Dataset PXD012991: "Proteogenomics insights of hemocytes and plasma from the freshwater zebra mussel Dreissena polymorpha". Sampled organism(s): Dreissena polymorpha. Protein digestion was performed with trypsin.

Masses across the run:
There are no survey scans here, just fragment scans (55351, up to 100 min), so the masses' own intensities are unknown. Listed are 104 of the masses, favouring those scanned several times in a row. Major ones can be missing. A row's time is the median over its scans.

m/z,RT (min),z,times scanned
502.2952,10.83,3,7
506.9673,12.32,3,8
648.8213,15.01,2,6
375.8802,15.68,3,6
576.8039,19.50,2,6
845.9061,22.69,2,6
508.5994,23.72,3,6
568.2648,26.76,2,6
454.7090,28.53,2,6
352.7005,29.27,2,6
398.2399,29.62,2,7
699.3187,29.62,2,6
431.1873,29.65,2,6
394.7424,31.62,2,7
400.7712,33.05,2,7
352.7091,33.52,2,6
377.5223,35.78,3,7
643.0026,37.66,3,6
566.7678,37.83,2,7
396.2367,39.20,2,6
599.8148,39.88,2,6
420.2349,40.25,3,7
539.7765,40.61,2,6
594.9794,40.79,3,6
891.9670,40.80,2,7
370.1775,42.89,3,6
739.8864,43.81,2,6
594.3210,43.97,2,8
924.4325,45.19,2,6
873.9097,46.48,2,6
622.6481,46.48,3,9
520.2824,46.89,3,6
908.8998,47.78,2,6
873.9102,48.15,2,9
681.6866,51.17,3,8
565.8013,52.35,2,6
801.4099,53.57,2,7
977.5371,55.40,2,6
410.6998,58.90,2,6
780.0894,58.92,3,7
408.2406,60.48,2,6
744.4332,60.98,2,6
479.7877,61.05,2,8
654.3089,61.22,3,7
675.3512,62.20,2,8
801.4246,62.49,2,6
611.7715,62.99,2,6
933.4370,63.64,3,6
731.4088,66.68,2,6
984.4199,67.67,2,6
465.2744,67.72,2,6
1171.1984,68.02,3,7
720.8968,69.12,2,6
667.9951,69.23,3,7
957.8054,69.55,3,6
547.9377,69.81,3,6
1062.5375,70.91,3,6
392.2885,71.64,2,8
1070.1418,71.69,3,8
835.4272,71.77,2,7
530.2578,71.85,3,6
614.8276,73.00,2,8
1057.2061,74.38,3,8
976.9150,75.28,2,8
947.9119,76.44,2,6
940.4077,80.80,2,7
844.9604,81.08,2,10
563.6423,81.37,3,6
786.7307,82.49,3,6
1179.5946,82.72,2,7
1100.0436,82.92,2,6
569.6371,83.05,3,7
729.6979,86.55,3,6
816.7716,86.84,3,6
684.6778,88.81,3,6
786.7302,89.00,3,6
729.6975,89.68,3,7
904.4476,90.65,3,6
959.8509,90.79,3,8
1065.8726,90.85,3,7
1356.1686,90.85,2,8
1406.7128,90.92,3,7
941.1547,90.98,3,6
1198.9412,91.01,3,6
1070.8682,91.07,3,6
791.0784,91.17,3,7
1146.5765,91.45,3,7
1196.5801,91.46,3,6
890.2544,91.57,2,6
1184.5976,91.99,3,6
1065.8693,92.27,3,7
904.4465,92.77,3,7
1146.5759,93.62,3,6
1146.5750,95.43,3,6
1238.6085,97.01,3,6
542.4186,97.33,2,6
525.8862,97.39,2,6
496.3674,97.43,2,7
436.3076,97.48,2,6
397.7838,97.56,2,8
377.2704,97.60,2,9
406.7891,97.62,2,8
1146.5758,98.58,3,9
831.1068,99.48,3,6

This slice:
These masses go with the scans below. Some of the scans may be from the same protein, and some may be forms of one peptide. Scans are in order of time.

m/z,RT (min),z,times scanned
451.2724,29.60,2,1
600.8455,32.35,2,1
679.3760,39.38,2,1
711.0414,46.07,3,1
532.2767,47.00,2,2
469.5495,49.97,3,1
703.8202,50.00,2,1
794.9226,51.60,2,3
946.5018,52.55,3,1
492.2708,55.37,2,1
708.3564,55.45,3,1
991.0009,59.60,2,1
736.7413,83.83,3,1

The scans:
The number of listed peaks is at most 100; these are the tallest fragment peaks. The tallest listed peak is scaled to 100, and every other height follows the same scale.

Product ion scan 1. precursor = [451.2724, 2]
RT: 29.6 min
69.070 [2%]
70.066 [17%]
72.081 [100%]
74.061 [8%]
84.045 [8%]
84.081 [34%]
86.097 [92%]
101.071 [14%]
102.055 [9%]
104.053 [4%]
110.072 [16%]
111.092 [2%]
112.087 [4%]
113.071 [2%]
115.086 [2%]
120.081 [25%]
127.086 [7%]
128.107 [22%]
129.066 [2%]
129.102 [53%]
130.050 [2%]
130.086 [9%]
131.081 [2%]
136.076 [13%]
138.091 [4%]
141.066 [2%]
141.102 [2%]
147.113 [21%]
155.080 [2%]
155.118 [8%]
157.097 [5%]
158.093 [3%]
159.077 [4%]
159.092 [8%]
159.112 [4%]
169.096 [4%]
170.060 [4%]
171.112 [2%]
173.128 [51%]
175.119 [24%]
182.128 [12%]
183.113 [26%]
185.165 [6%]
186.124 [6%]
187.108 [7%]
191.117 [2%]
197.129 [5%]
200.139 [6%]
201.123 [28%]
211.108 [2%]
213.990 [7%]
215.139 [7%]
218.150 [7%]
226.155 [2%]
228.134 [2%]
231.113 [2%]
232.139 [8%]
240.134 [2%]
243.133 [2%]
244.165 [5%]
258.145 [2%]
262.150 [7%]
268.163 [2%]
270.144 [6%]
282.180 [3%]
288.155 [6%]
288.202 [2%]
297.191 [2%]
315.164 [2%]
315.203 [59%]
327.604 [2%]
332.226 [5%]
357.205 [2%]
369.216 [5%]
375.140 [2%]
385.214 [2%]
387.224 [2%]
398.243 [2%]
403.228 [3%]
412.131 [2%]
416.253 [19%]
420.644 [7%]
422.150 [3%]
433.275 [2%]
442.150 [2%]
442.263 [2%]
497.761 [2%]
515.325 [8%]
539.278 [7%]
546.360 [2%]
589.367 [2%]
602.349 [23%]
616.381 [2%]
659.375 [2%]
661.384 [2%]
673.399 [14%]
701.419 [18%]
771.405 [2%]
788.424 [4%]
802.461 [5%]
Best match: VTVSVTPAK
Estimated probability: 0.99
Protein: Dolichyl-diphosphooligosaccharide--protein glycosyltransferase subunit 2 (DPMN_069810, A0A9D3YZQ2)
Labelled peaks: 72.081 is imm(V), 315.203 is y3, 129.102 is y1-H2O, 173.128 is a2, 84.081 is imm(K-NH3), 201.123 is b2, 183.113 is b2-H2O, 602.349 is y6, 147.113 is y1, 416.253 is y4, 701.419 is y7, 70.066 is imm(P), 130.086 is y1-NH3, 74.061 is imm(T), 187.108 is int(VS), 218.150 is y2, 270.144 is int(TPA), 200.139 is y2-H2O, 288.155 is int(TVS), 802.461 is y8, 369.216 is b4-H2O, 169.096 is int(PA), 159.112 is int(VS-CO), 282.180 is b3-H2O, 442.263 is precursor-H2O(2+), 297.191 is y3-H2O, 387.224 is b4, 398.243 is y4-H2O, 141.102 is int(PA-CO)

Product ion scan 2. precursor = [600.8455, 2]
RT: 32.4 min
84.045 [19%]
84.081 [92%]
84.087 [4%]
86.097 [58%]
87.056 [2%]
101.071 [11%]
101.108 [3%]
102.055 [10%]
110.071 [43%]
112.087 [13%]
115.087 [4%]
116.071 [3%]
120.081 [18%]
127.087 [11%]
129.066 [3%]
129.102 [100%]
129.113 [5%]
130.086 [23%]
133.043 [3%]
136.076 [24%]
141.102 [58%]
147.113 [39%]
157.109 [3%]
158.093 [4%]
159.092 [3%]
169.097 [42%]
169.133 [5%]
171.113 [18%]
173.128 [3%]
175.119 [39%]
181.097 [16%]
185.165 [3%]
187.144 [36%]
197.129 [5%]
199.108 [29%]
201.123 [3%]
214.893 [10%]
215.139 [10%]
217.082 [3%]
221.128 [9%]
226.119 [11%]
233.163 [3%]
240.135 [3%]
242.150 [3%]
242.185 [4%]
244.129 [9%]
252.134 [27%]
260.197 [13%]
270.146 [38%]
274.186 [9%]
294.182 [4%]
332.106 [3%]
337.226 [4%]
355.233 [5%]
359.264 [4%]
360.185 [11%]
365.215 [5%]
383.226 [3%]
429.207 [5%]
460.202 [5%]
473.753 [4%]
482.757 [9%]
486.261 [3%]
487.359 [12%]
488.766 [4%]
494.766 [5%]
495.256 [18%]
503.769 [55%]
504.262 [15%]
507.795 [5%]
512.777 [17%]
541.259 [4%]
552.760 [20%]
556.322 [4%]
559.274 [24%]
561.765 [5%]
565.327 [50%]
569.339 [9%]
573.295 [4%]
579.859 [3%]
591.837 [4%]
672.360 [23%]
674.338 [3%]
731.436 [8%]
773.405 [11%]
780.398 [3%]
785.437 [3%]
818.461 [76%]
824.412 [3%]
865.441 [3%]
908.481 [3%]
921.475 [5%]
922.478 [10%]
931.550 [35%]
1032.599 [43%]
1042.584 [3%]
Best match: APTISEDKVLK
Estimated probability: 0.99
Protein: Dolichyl-diphosphooligosaccharide--protein glycosyltransferase subunit 2 (DPMN_069810, A0A9D3YZQ2)
Labelled peaks: 129.102 is y1-H2O, 84.081 is imm(K-NH3), 818.461 is y7, 141.102 is a2, 86.097 is imm(L/I), 565.327 is y10(2+), 1032.599 is y9, 169.097 is b2, 147.113 is y1, 270.146 is b3, 931.550 is y8, 252.134 is b3-H2O, 130.086 is y1-NH3, 84.045 is imm(E-H2O), 260.197 is y2, 487.359 is y4, 102.055 is imm(E), 731.436 is y6, 507.795 is y9-H2O(2+), 365.215 is b4-H2O, 460.202 is int(SEDK), 355.233 is a4, 242.185 is y2-H2O, 359.264 is y3, 556.322 is y10-H2O(2+), 591.837 is precursor-H2O(2+), 101.108 is imm(K), 824.412 is b8-H2O, 383.226 is b4, 242.150 is a3

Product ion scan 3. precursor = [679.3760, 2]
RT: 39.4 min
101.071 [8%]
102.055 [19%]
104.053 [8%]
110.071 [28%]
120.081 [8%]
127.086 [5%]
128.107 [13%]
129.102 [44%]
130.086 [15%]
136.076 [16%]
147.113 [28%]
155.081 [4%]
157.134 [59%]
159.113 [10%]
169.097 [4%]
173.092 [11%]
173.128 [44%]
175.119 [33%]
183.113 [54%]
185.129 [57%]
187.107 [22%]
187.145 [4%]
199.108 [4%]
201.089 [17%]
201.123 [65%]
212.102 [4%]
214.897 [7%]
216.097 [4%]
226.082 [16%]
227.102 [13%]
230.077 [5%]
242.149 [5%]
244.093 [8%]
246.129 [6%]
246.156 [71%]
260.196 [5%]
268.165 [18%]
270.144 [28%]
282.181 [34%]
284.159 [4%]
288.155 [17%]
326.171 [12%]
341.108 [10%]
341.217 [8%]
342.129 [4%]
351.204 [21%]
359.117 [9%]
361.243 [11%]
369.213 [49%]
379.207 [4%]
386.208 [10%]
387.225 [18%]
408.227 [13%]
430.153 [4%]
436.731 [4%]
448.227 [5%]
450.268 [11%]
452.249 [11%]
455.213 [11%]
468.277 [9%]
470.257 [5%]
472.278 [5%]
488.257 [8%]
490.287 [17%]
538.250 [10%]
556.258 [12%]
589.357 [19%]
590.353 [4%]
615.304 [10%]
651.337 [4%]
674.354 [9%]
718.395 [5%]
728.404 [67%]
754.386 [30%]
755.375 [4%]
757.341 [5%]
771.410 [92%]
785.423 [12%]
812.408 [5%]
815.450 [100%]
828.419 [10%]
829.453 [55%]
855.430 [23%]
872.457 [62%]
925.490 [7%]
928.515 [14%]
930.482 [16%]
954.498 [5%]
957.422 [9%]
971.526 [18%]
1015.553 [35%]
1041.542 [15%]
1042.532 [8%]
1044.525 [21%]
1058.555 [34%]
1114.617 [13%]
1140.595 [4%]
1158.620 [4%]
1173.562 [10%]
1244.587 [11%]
Compared with scan 1, the neutral mass is about 456.21 Da heavier. The peaks in common include scan 1's b2 and b4. Shifted by that mass: scan 1's y2 to 674.354 (y6 here), y3 to 771.410 (y7 here), y4 to 872.457 (y8 here), y6 to 1058.555 (y10 here).
Best match: VTVSVTPAK(+43.01)ADAR
Estimated probability: 0.90
Protein: Dolichyl-diphosphooligosaccharide--protein glycosyltransferase subunit 2 (DPMN_069810, A0A9D3YZQ2)
Labelled peaks: 771.410 is y7, 246.156 is y2, 201.123 is b2, 872.457 is y8, 183.113 is b2-H2O, 369.213 is b4-H2O, 173.128 is a2, 282.181 is b3-H2O, 1058.555 is y10, 175.119 is y1, 754.386 is y7-NH3, 270.144 is int(TPA), 855.430 is y8-NH3, 971.526 is y9, 387.225 is b4, 490.287 is b10-H2O(2+), 288.155 is int(TVS), 386.208 is y7(2+), 674.354 is y6, 468.277 is b5-H2O, 954.498 is y9-NH3, 1140.595 is y11-NH3, 436.731 is y8(2+)

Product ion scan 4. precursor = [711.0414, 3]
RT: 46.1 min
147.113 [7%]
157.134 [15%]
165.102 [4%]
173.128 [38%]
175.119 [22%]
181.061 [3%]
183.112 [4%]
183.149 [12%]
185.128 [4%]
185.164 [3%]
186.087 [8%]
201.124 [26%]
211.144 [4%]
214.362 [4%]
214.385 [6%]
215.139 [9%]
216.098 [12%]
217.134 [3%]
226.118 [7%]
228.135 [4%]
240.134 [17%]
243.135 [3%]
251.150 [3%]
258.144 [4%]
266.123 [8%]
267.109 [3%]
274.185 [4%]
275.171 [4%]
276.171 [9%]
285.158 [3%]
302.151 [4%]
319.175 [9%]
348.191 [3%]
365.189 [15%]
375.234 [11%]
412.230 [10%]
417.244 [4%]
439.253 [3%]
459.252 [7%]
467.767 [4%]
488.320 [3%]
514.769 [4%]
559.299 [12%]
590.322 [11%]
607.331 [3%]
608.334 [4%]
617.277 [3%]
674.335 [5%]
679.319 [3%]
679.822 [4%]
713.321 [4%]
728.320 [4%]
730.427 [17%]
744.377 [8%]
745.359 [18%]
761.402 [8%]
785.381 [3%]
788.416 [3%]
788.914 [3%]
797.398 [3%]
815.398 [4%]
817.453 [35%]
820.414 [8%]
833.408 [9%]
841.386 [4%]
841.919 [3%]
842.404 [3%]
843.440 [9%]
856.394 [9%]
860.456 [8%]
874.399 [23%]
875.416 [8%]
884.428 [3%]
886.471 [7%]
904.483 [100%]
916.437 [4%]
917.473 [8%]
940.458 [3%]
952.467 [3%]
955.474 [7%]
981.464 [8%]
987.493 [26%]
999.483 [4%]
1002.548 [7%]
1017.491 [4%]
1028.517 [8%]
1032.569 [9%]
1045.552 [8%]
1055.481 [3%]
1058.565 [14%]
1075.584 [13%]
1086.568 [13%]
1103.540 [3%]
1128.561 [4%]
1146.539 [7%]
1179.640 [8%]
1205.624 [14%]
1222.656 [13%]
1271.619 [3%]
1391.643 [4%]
Best match: VQHPQK(+43.01)VGQVLEADFHQK
Estimated probability: 0.90
Protein: Dolichyl-diphosphooligosaccharide--protein glycosyltransferase subunit 2 (DPMN_069810, A0A9D3YZQ2)
Labelled peaks: 987.493 is y8, 874.399 is y7, 745.359 is y6, 365.189 is b3, 1086.568 is y9, 559.299 is y4, 412.230 is y3, 843.440 is b7-NH3, 856.394 is y7-H2O, 744.377 is b6-NH3, 1028.517 is b9-NH3, 860.456 is b15(2+), 761.402 is b6, 1045.552 is b9, 147.113 is y1, 459.252 is b8(2+), 674.335 is y5, 275.171 is y2, 258.144 is y2-NH3, 228.135 is b2, 514.769 is b9-NH3(2+), 1271.619 is y11

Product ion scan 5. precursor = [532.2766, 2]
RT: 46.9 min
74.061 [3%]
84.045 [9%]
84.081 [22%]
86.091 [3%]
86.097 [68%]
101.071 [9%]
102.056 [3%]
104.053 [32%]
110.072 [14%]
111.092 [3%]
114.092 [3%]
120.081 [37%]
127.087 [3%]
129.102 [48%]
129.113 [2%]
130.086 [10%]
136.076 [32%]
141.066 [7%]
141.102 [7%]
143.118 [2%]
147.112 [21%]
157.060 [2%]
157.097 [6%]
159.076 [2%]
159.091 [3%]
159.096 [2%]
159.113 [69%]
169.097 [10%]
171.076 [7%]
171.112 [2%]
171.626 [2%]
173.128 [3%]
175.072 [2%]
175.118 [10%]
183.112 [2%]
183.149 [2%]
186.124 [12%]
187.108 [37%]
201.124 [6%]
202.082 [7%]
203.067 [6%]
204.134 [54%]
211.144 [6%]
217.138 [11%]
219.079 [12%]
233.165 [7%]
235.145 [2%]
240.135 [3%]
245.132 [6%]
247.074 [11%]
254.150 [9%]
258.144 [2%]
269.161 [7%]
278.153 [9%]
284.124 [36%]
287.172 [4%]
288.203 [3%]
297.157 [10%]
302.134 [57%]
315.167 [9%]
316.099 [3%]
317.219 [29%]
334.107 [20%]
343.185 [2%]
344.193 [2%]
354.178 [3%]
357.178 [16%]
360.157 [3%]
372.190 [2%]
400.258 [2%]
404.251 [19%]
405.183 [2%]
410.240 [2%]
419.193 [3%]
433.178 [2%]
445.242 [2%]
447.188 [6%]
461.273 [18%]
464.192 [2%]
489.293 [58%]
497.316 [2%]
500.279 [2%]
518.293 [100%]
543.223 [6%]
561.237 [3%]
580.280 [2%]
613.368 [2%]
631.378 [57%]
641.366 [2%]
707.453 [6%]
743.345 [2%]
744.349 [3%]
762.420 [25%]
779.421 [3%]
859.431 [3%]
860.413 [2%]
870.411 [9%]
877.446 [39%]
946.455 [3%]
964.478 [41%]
Best match: VSDMLGGSLGK
Estimated probability: 0.99
Protein: Dolichyl-diphosphooligosaccharide--protein glycosyltransferase subunit 2 (DPMN_069810, A0A9D3YZQ2)
Labelled peaks: 518.293 is y6, 159.113 is a2, 86.097 is imm(L/I), 302.134 is b3, 631.378 is y7, 204.134 is y2, 129.102 is y1-H2O, 964.478 is y10, 877.446 is y9, 187.108 is b2, 284.124 is b3-H2O, 104.053 is imm(M), 317.219 is y3, 762.420 is y8, 84.081 is imm(K-NH3), 147.112 is y1, 334.107 is int(SDM), 404.251 is y4, 461.273 is y5, 219.079 is int(DM-CO), 186.124 is y2-H2O, 247.074 is int(DM), 217.138 is int(ML-CO), 169.097 is b2-H2O, 130.086 is y1-NH3, 315.167 is int(LGGS), 202.082 is int(GGS), 245.132 is int(ML), 447.188 is int(SDML), 201.124 is int(SL), 203.067 is int(SD), 173.128 is int(SL-CO), 240.135 is int(GSL-H2O), 316.099 is int(SDM-H2O), 859.431 is y9-H2O, 360.157 is int(DML), 405.183 is a4, 143.118 is int(LG-CO), 183.112 is int(SL-H2O), 500.279 is y6-H2O, 171.112 is int(LG), 433.178 is b4, 258.144 is int(GSL), 175.072 is int(SD-CO), 860.413 is b9, 613.368 is y7-H2O

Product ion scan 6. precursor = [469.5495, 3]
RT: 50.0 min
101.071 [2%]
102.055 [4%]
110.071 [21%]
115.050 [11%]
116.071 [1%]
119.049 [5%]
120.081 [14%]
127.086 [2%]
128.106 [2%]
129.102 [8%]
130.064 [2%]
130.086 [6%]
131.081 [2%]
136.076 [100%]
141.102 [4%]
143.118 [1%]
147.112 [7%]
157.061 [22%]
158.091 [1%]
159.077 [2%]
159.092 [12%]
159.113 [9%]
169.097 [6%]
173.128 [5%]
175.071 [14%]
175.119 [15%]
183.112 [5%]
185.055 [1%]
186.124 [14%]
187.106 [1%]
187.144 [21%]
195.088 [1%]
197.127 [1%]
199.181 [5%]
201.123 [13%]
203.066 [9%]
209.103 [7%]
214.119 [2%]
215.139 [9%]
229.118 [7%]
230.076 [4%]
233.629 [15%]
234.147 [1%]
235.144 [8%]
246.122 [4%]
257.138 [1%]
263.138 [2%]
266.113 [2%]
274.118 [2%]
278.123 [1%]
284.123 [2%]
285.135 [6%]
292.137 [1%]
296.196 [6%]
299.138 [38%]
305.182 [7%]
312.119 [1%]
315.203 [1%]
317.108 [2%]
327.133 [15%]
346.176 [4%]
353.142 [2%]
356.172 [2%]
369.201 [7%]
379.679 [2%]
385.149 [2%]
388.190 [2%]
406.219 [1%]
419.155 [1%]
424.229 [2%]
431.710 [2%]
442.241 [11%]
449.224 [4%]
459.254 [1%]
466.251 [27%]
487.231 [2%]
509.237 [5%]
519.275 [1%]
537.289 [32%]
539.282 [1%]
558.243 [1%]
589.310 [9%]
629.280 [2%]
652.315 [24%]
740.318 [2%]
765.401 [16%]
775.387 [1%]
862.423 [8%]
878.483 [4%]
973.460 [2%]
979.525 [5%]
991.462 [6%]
Best match: SDNVESWFHASK
Estimated probability: 0.99
Protein: Dolichyl-diphosphooligosaccharide--protein glycosyltransferase subunit 2 (DPMN_069810, A0A9D3YZQ2)
Labelled peaks: 110.071 is imm(H), 120.081 is imm(F), 175.071 is a2, 159.092 is imm(W), 442.241 is y4, 589.310 is y5, 203.066 is b2, 129.102 is y1-H2O, 862.423 is y7, 305.182 is y3, 147.112 is y1, 130.086 is y1-NH3, 991.462 is y8, 102.055 is imm(E), 356.172 is int(FHA), 487.231 is y8-H2O(2+), 317.108 is b3, 379.679 is y6-NH3(2+), 973.460 is y8-H2O, 424.229 is y4-H2O, 431.710 is y7(2+), 185.055 is b2-H2O, 775.387 is y6, 558.243 is int(SWFH), 234.147 is y2
Probably co-isolated: YYVTIIDAPGHR, charge 3, m/z 468.91; its peaks: 175.119 is y1, 327.133 is b2, 369.201 is y3, 466.251 is y4, 537.289 is y5, 652.315 is y6, 765.401 is y7, 878.483 is y8, 979.525 is y9

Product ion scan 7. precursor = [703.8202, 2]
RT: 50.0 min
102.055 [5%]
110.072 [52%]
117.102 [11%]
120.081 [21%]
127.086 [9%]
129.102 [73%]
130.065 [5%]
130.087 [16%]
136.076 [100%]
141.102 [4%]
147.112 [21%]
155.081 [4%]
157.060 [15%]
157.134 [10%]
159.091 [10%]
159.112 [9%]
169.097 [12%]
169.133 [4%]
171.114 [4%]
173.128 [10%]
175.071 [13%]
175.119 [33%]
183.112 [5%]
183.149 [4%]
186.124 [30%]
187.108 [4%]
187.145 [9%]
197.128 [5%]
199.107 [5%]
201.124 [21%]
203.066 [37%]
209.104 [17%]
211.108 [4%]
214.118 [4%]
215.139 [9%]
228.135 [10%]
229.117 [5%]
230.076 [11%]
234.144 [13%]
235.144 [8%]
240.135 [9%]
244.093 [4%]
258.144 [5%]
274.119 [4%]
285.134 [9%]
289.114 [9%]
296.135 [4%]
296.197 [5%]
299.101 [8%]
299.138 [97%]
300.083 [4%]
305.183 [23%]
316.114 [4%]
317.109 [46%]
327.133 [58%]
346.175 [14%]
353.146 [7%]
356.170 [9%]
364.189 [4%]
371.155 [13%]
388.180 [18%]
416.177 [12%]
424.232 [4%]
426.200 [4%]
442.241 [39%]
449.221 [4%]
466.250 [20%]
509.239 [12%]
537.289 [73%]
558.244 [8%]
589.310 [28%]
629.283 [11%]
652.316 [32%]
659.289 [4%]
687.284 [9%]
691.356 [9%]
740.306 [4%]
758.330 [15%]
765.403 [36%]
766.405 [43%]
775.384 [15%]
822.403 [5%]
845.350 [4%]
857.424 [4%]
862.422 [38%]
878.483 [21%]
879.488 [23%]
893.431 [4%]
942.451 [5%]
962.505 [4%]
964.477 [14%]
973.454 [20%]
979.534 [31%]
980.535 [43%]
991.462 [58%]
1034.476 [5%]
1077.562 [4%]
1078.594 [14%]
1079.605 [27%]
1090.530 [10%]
The same neutral mass as scan 6, at another charge and at about the same time. Recurring here: scan 6's y1, y2, y3, y4, y5, y6, y7 and y8.
Best match: SDNVESWFHASK
Estimated probability: 0.99
Protein: Dolichyl-diphosphooligosaccharide--protein glycosyltransferase subunit 2 (DPMN_069810, A0A9D3YZQ2)
Labelled peaks: 129.102 is y1-H2O, 991.462 is y8, 110.072 is imm(H), 317.109 is b3, 442.241 is y4, 862.422 is y7, 203.066 is b2, 589.310 is y5, 305.183 is y3, 120.081 is imm(F), 147.112 is y1, 973.454 is y8-H2O, 388.180 is a4, 130.087 is y1-NH3, 775.384 is y6, 175.071 is a2, 234.144 is y2, 416.177 is b4, 1090.530 is y9, 159.091 is imm(W), 356.170 is int(FHA), 289.114 is a3, 558.244 is int(SWFH), 299.101 is b3-H2O, 102.055 is imm(E), 424.232 is y4-H2O, 296.135 is int(HAS), 300.083 is b3-NH3
Probably co-isolated: YYVTIIDAPGHR, charge 2, m/z 702.87; its peaks: 175.119 is y1, 327.133 is b2, 426.200 is b3, 466.250 is y4, 537.289 is y5, 652.316 is y6, 765.403 is y7, 878.483 is y8, 979.534 is y9, 1078.594 is y10

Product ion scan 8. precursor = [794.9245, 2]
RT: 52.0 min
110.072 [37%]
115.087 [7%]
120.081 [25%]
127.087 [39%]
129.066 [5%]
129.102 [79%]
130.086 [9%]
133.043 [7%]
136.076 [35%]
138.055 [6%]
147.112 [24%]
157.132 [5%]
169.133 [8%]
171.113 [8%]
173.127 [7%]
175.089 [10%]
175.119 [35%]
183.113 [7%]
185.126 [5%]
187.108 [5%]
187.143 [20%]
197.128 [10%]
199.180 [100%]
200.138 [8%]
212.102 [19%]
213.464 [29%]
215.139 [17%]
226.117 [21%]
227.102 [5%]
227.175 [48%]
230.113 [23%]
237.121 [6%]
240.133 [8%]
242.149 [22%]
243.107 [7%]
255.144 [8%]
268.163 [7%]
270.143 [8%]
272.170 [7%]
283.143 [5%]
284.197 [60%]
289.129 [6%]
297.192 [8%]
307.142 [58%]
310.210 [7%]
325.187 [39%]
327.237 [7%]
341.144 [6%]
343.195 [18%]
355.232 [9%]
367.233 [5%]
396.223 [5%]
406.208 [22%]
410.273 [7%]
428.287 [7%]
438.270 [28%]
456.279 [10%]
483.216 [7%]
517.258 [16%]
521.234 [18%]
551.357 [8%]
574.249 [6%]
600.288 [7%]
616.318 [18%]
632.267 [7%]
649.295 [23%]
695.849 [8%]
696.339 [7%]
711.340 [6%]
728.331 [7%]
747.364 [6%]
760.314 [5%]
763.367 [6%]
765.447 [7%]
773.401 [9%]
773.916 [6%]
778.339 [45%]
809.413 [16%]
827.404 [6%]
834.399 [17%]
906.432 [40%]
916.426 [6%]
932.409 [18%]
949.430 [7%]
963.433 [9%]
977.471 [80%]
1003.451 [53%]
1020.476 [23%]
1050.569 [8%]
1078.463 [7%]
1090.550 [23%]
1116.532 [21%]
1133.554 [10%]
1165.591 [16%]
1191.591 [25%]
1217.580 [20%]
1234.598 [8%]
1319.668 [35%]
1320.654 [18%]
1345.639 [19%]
Best match: LLGATIAK(+43.01)EQDVC(+57.02)K
Estimated probability: 0.90
Protein: Dolichyl-diphosphooligosaccharide--protein glycosyltransferase subunit 2 (DPMN_069810, A0A9D3YZQ2)
Labelled peaks: 199.180 is a2, 129.102 is y1-H2O, 284.197 is b3, 307.142 is y2, 1003.451 is y8-NH3, 227.175 is b2, 778.339 is y6, 438.270 is b5-H2O, 147.112 is y1, 649.295 is y5, 1020.476 is y8, 230.113 is int(GAT), 406.208 is y3, 242.149 is int(LGA), 1116.532 is y9-NH3, 1217.580 is y10-NH3, 212.102 is int(GAT-H2O), 1345.639 is y12-NH3, 343.195 is int(LGAT), 932.409 is y7-NH3, 521.234 is y4, 1133.554 is y9, 456.279 is b5, 355.232 is b4, 130.086 is y1-NH3, 551.357 is b6-H2O, 1234.598 is y10, 949.430 is y7, 327.237 is a4, 428.287 is a5, 632.267 is y5-NH3, 133.043 is imm(C(cam)), 289.129 is y2-H2O

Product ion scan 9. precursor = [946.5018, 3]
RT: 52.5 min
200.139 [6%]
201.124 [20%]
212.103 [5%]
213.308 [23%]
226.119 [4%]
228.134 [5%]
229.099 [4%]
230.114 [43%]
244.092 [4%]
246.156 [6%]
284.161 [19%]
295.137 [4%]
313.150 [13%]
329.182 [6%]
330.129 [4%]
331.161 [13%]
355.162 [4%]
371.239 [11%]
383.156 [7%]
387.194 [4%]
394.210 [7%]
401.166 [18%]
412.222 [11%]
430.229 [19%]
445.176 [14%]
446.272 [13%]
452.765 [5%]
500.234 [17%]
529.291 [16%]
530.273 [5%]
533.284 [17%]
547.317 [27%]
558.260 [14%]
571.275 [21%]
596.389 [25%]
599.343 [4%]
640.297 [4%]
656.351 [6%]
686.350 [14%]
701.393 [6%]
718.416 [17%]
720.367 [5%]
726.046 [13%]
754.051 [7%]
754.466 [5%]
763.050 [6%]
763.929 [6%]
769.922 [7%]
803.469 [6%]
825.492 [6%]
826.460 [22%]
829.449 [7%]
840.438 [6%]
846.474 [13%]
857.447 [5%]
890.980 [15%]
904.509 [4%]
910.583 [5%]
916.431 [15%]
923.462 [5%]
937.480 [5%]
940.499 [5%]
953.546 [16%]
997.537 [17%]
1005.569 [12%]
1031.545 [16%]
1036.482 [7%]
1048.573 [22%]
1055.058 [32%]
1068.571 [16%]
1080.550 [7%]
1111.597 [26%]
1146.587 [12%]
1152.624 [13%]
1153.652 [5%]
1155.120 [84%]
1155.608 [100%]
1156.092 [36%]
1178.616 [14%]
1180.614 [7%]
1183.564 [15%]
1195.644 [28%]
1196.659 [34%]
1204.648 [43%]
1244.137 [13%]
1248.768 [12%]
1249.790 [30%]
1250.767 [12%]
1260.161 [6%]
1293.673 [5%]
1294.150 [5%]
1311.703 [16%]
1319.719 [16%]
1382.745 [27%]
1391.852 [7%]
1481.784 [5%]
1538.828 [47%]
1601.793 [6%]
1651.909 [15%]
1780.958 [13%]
Best match: VTTQVSLDNVEIGVADKDQASAPKPVR
Estimated probability: 0.99
Protein: Dolichyl-diphosphooligosaccharide--protein glycosyltransferase subunit 2 (DPMN_069810, A0A9D3YZQ2)
Labelled peaks: 1155.120 is y22(2+), 1538.828 is y15, 230.114 is int(TQ), 1204.648 is y23(2+), 1196.659 is y11, 1055.058 is y20(2+), 1195.644 is y23-H2O(2+), 1382.745 is y13, 1111.597 is y21(2+), 596.389 is y5, 826.460 is y16(2+), 201.124 is b2, 284.161 is b3-H2O, 430.229 is b4, 997.537 is y19(2+), 1068.571 is y10, 529.291 is b5, 1311.703 is y12, 953.546 is y9, 890.980 is y17(2+), 1651.909 is y16, 313.150 is int(TTQ-H2O), 331.161 is int(TTQ), 1780.958 is y17, 1146.587 is y22-NH3(2+), 371.239 is y3, 412.222 is b4-H2O, 769.922 is y15(2+), 825.492 is y8, 200.139 is int(QV-CO), 1260.161 is y24-NH3(2+), 329.182 is int(TQV), 656.351 is y12(2+), 212.103 is int(TQ-H2O), 754.466 is y7, 940.499 is y18(2+), 1293.673 is y12-H2O, 1481.784 is y14, 228.134 is int(QV), 244.092 is int(DQ)

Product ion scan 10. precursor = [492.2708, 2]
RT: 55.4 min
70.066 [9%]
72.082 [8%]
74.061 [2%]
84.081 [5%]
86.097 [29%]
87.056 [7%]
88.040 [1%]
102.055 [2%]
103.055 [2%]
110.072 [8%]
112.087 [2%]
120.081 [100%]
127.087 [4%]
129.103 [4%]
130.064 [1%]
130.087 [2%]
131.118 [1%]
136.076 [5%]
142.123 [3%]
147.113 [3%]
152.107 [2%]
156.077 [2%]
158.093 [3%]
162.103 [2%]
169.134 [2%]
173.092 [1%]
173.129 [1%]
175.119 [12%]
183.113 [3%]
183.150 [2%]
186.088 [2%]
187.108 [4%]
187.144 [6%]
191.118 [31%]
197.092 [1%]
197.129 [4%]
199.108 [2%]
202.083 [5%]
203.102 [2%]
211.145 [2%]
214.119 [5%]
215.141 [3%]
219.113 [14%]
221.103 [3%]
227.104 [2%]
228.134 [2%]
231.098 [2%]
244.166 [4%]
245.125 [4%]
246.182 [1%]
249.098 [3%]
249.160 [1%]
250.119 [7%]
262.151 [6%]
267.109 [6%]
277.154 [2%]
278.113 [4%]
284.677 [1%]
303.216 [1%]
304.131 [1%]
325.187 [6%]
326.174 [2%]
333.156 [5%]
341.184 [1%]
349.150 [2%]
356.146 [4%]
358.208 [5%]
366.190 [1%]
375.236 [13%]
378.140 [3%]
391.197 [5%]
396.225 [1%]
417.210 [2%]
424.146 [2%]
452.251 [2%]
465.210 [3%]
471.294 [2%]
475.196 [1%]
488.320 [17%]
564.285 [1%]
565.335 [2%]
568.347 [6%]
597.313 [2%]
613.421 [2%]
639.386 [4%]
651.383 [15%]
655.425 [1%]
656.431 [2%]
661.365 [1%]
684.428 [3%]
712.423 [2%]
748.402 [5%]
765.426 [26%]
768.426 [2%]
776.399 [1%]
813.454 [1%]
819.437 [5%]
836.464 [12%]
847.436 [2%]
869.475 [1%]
Best match: FANYLLSR
Estimated probability: 0.99
Protein: Dolichyl-diphosphooligosaccharide--protein glycosyltransferase subunit 2 (DPMN_069810, A0A9D3YZQ2)
Labelled peaks: 120.081 is imm(F), 191.118 is a2, 86.097 is imm(L/I), 765.426 is y6, 488.320 is y4, 651.383 is y5, 219.113 is b2, 375.236 is y3, 175.119 is y1, 836.464 is y7, 250.119 is int(NY-CO), 87.056 is imm(N), 262.151 is y2, 333.156 is b3, 358.208 is y3-NH3, 748.402 is y6-NH3, 136.076 is imm(Y), 391.197 is int(NYL), 819.437 is y7-NH3, 278.113 is int(NY), 245.125 is y2-NH3, 158.093 is y1-NH3, 186.088 is int(AN), 349.150 is int(ANY), 471.294 is y4-NH3, 277.154 is int(YL), 112.087 is imm(R-NH3), 249.160 is int(YL-CO)

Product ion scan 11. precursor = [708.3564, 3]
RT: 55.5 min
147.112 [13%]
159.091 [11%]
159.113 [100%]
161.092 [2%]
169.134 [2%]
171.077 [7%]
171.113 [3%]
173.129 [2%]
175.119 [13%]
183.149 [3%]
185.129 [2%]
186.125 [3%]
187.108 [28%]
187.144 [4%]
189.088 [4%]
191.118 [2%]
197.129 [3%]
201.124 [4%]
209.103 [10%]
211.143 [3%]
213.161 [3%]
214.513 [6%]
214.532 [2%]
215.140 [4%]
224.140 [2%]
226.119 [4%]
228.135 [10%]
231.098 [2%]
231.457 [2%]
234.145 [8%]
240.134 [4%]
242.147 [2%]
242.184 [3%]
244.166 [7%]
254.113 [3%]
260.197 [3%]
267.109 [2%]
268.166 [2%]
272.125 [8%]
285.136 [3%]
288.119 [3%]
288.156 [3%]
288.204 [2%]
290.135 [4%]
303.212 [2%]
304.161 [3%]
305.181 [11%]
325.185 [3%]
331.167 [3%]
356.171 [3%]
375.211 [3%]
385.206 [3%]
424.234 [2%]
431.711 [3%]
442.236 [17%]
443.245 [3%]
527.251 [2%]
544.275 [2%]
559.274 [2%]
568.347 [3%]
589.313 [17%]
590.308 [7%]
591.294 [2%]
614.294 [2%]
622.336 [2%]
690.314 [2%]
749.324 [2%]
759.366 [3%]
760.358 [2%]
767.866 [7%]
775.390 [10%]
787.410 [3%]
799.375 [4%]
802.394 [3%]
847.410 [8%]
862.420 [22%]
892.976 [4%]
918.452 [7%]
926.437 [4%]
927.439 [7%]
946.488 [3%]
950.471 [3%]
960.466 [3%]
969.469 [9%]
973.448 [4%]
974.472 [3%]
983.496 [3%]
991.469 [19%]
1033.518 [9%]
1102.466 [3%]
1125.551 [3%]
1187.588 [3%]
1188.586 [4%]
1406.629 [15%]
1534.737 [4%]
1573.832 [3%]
Against scan 6, this peptide measures about 716.42 Da heavier. The peaks in common include scan 6's y1, y2, y3, y4, y6, y7, y7(2+) and y8. Moved by the same mass: scan 6's b3 to 1033.518 (b10 here).
Best match: SVTSTLKSDNVESWFHASK
Estimated probability: 0.90
Protein: Dolichyl-diphosphooligosaccharide--protein glycosyltransferase subunit 2 (DPMN_069810, A0A9D3YZQ2)
Labelled peaks: 159.113 is a2, 187.108 is b2, 862.420 is y7, 991.469 is y8, 589.313 is b6, 442.236 is y4, 1406.629 is y12, 147.112 is y1, 159.091 is imm(W), 305.181 is y3, 209.103 is int(HA), 775.390 is y6, 1033.518 is b10, 234.145 is y2, 272.125 is int(TST-H2O), 767.866 is b14(2+), 918.452 is y16(2+), 171.077 is int(TS-H2O), 973.448 is y8-H2O, 187.144 is int(TL-CO), 215.140 is int(TL), 1534.737 is b14, 189.088 is int(TS), 290.135 is int(TST), 201.124 is int(VT), 288.156 is b3, 197.129 is int(TL-H2O), 787.410 is b8-NH3, 356.171 is int(FHA), 242.184 is int(LK), 431.711 is y7(2+), 285.136 is int(FH), 759.366 is b14-NH3(2+), 960.466 is y17-NH3(2+), 173.129 is int(VT-CO), 424.234 is y4-H2O, 161.092 is int(TS-CO)

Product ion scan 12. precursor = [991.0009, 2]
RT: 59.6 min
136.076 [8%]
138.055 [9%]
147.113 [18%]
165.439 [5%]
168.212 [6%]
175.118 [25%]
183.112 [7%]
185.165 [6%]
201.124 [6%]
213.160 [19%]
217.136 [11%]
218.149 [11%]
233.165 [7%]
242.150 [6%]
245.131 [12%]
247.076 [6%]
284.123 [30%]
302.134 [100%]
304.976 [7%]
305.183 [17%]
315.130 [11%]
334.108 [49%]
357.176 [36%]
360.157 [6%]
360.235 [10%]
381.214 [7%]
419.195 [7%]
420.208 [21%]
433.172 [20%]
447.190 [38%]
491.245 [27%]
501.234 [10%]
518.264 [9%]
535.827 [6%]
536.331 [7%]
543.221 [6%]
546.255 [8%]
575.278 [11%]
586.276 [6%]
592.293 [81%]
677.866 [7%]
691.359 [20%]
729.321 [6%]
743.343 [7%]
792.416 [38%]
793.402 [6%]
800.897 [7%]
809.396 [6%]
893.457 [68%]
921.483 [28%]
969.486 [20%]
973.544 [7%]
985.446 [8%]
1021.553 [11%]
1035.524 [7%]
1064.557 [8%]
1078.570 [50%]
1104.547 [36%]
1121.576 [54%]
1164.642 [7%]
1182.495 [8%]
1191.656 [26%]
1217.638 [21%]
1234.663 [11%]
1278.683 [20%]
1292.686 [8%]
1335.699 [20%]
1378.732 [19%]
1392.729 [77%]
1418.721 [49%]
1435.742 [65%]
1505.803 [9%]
Best match: unidentified

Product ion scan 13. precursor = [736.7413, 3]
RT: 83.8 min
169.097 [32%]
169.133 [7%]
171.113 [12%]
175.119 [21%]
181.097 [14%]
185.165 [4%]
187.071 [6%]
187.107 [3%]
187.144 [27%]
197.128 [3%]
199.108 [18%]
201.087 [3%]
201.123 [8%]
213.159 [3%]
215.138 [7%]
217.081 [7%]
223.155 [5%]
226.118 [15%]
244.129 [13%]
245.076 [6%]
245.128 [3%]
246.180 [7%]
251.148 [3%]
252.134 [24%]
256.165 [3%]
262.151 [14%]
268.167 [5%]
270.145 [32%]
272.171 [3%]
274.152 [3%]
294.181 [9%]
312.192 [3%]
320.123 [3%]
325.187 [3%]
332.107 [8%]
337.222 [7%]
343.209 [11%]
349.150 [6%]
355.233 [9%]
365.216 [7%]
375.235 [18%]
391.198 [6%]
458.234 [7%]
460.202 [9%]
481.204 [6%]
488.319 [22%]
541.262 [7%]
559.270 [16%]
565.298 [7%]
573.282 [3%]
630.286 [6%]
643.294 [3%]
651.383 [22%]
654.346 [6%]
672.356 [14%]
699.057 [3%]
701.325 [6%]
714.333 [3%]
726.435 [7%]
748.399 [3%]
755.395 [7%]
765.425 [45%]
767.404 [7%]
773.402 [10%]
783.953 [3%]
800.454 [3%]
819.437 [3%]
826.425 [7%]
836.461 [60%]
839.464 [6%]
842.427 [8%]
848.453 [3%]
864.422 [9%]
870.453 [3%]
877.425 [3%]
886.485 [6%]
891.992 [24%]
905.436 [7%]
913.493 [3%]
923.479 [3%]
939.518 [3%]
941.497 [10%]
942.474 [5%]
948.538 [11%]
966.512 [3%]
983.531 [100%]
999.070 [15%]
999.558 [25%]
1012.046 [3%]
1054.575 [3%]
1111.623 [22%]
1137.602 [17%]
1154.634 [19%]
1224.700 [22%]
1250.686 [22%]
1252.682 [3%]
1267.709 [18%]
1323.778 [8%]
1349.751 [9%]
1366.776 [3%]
Against scan 2, the neutral mass is about 1007.53 Da heavier. The peaks in common include that scan's b2 and b3. Shifted by that mass: that scan's y1 to 1154.634 (y9 here), y2 to 1267.709 (y10 here), y3 to 1366.776 (y11 here).
Best match: APTISEDKVLK(+43.01)FANYLLSR
Estimated probability: 0.90
Protein: Dolichyl-diphosphooligosaccharide--protein glycosyltransferase subunit 2 (DPMN_069810, A0A9D3YZQ2)
Labelled peaks: 983.531 is y8, 836.461 is y7, 765.425 is y6, 169.097 is b2, 270.145 is b3, 187.144 is int(TI-CO), 252.134 is b3-H2O, 488.319 is y4, 651.383 is y5, 1250.686 is y10-NH3, 175.119 is y1, 1154.634 is y9, 199.108 is int(PT), 375.235 is y3, 1267.709 is y10, 1137.602 is y9-NH3, 262.151 is y2, 181.097 is int(PT-H2O), 244.129 is int(DK), 171.113 is int(PT-CO), 941.497 is b9, 460.202 is int(SEDK), 294.181 is int(PTI-H2O), 1349.751 is y11-NH3, 201.123 is int(IS), 842.427 is b8, 332.107 is int(SED), 217.081 is int(SE), 365.216 is b4-H2O, 215.138 is int(TI), 391.198 is int(NYL), 245.076 is int(ED), 349.150 is int(ANY), 185.165 is int(VL-CO), 913.493 is y15(2+), 714.333 is b7, 312.192 is int(PTI), 1012.046 is y17-NH3(2+), 1054.575 is b10, 1366.776 is y11, 245.128 is y2-NH3, 819.437 is y7-NH3, 643.294 is int(PTISED), 923.479 is b9-H2O, 197.128 is int(TI-H2O), 748.399 is y6-NH3, 966.512 is y8-NH3, 213.159 is int(VL)

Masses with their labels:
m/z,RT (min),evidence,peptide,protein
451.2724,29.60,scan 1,VTVSVTPAK,Dolichyl-diphosphooligosaccharide--protein glycosyltransferase subunit 2 (A0A9D3YZQ2)
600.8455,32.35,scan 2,APTISEDKVLK,Dolichyl-diphosphooligosaccharide--protein glycosyltransferase subunit 2 (A0A9D3YZQ2)
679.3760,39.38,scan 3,VTVSVTPAK(+43.01)ADAR,Dolichyl-diphosphooligosaccharide--protein glycosyltransferase subunit 2 (A0A9D3YZQ2)
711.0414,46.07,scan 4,VQHPQK(+43.01)VGQVLEADFHQK,Dolichyl-diphosphooligosaccharide--protein glycosyltransferase subunit 2 (A0A9D3YZQ2)
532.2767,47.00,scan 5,VSDMLGGSLGK,Dolichyl-diphosphooligosaccharide--protein glycosyltransferase subunit 2 (A0A9D3YZQ2)
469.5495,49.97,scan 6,SDNVESWFHASK,Dolichyl-diphosphooligosaccharide--protein glycosyltransferase subunit 2 (A0A9D3YZQ2)
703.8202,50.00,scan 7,SDNVESWFHASK,Dolichyl-diphosphooligosaccharide--protein glycosyltransferase subunit 2 (A0A9D3YZQ2)
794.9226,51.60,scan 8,LLGATIAK(+43.01)EQDVC(+57.02)K,Dolichyl-diphosphooligosaccharide--protein glycosyltransferase subunit 2 (A0A9D3YZQ2)
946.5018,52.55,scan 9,VTTQVSLDNVEIGVADKDQASAPKPVR,Dolichyl-diphosphooligosaccharide--protein glycosyltransferase subunit 2 (A0A9D3YZQ2)
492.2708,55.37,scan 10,FANYLLSR,Dolichyl-diphosphooligosaccharide--protein glycosyltransferase subunit 2 (A0A9D3YZQ2)
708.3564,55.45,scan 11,SVTSTLKSDNVESWFHASK,Dolichyl-diphosphooligosaccharide--protein glycosyltransferase subunit 2 (A0A9D3YZQ2)
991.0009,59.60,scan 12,unlabelled,-
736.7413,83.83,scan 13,APTISEDKVLK(+43.01)FANYLLSR,Dolichyl-diphosphooligosaccharide--protein glycosyltransferase subunit 2 (A0A9D3YZQ2)

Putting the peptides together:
- Scans 1, 2, 3, 4, 5, 6, 7, 8, 9, 10, 11 and 13: 11 peptides of Dolichyl-diphosphooligosaccharide--protein glycosyltransferase subunit 2 (DPMN_069810, A0A9D3YZQ2). These scans cover residues 59-91, 222-240, 289-299, 347-359 and 372-416 of its 501 residues.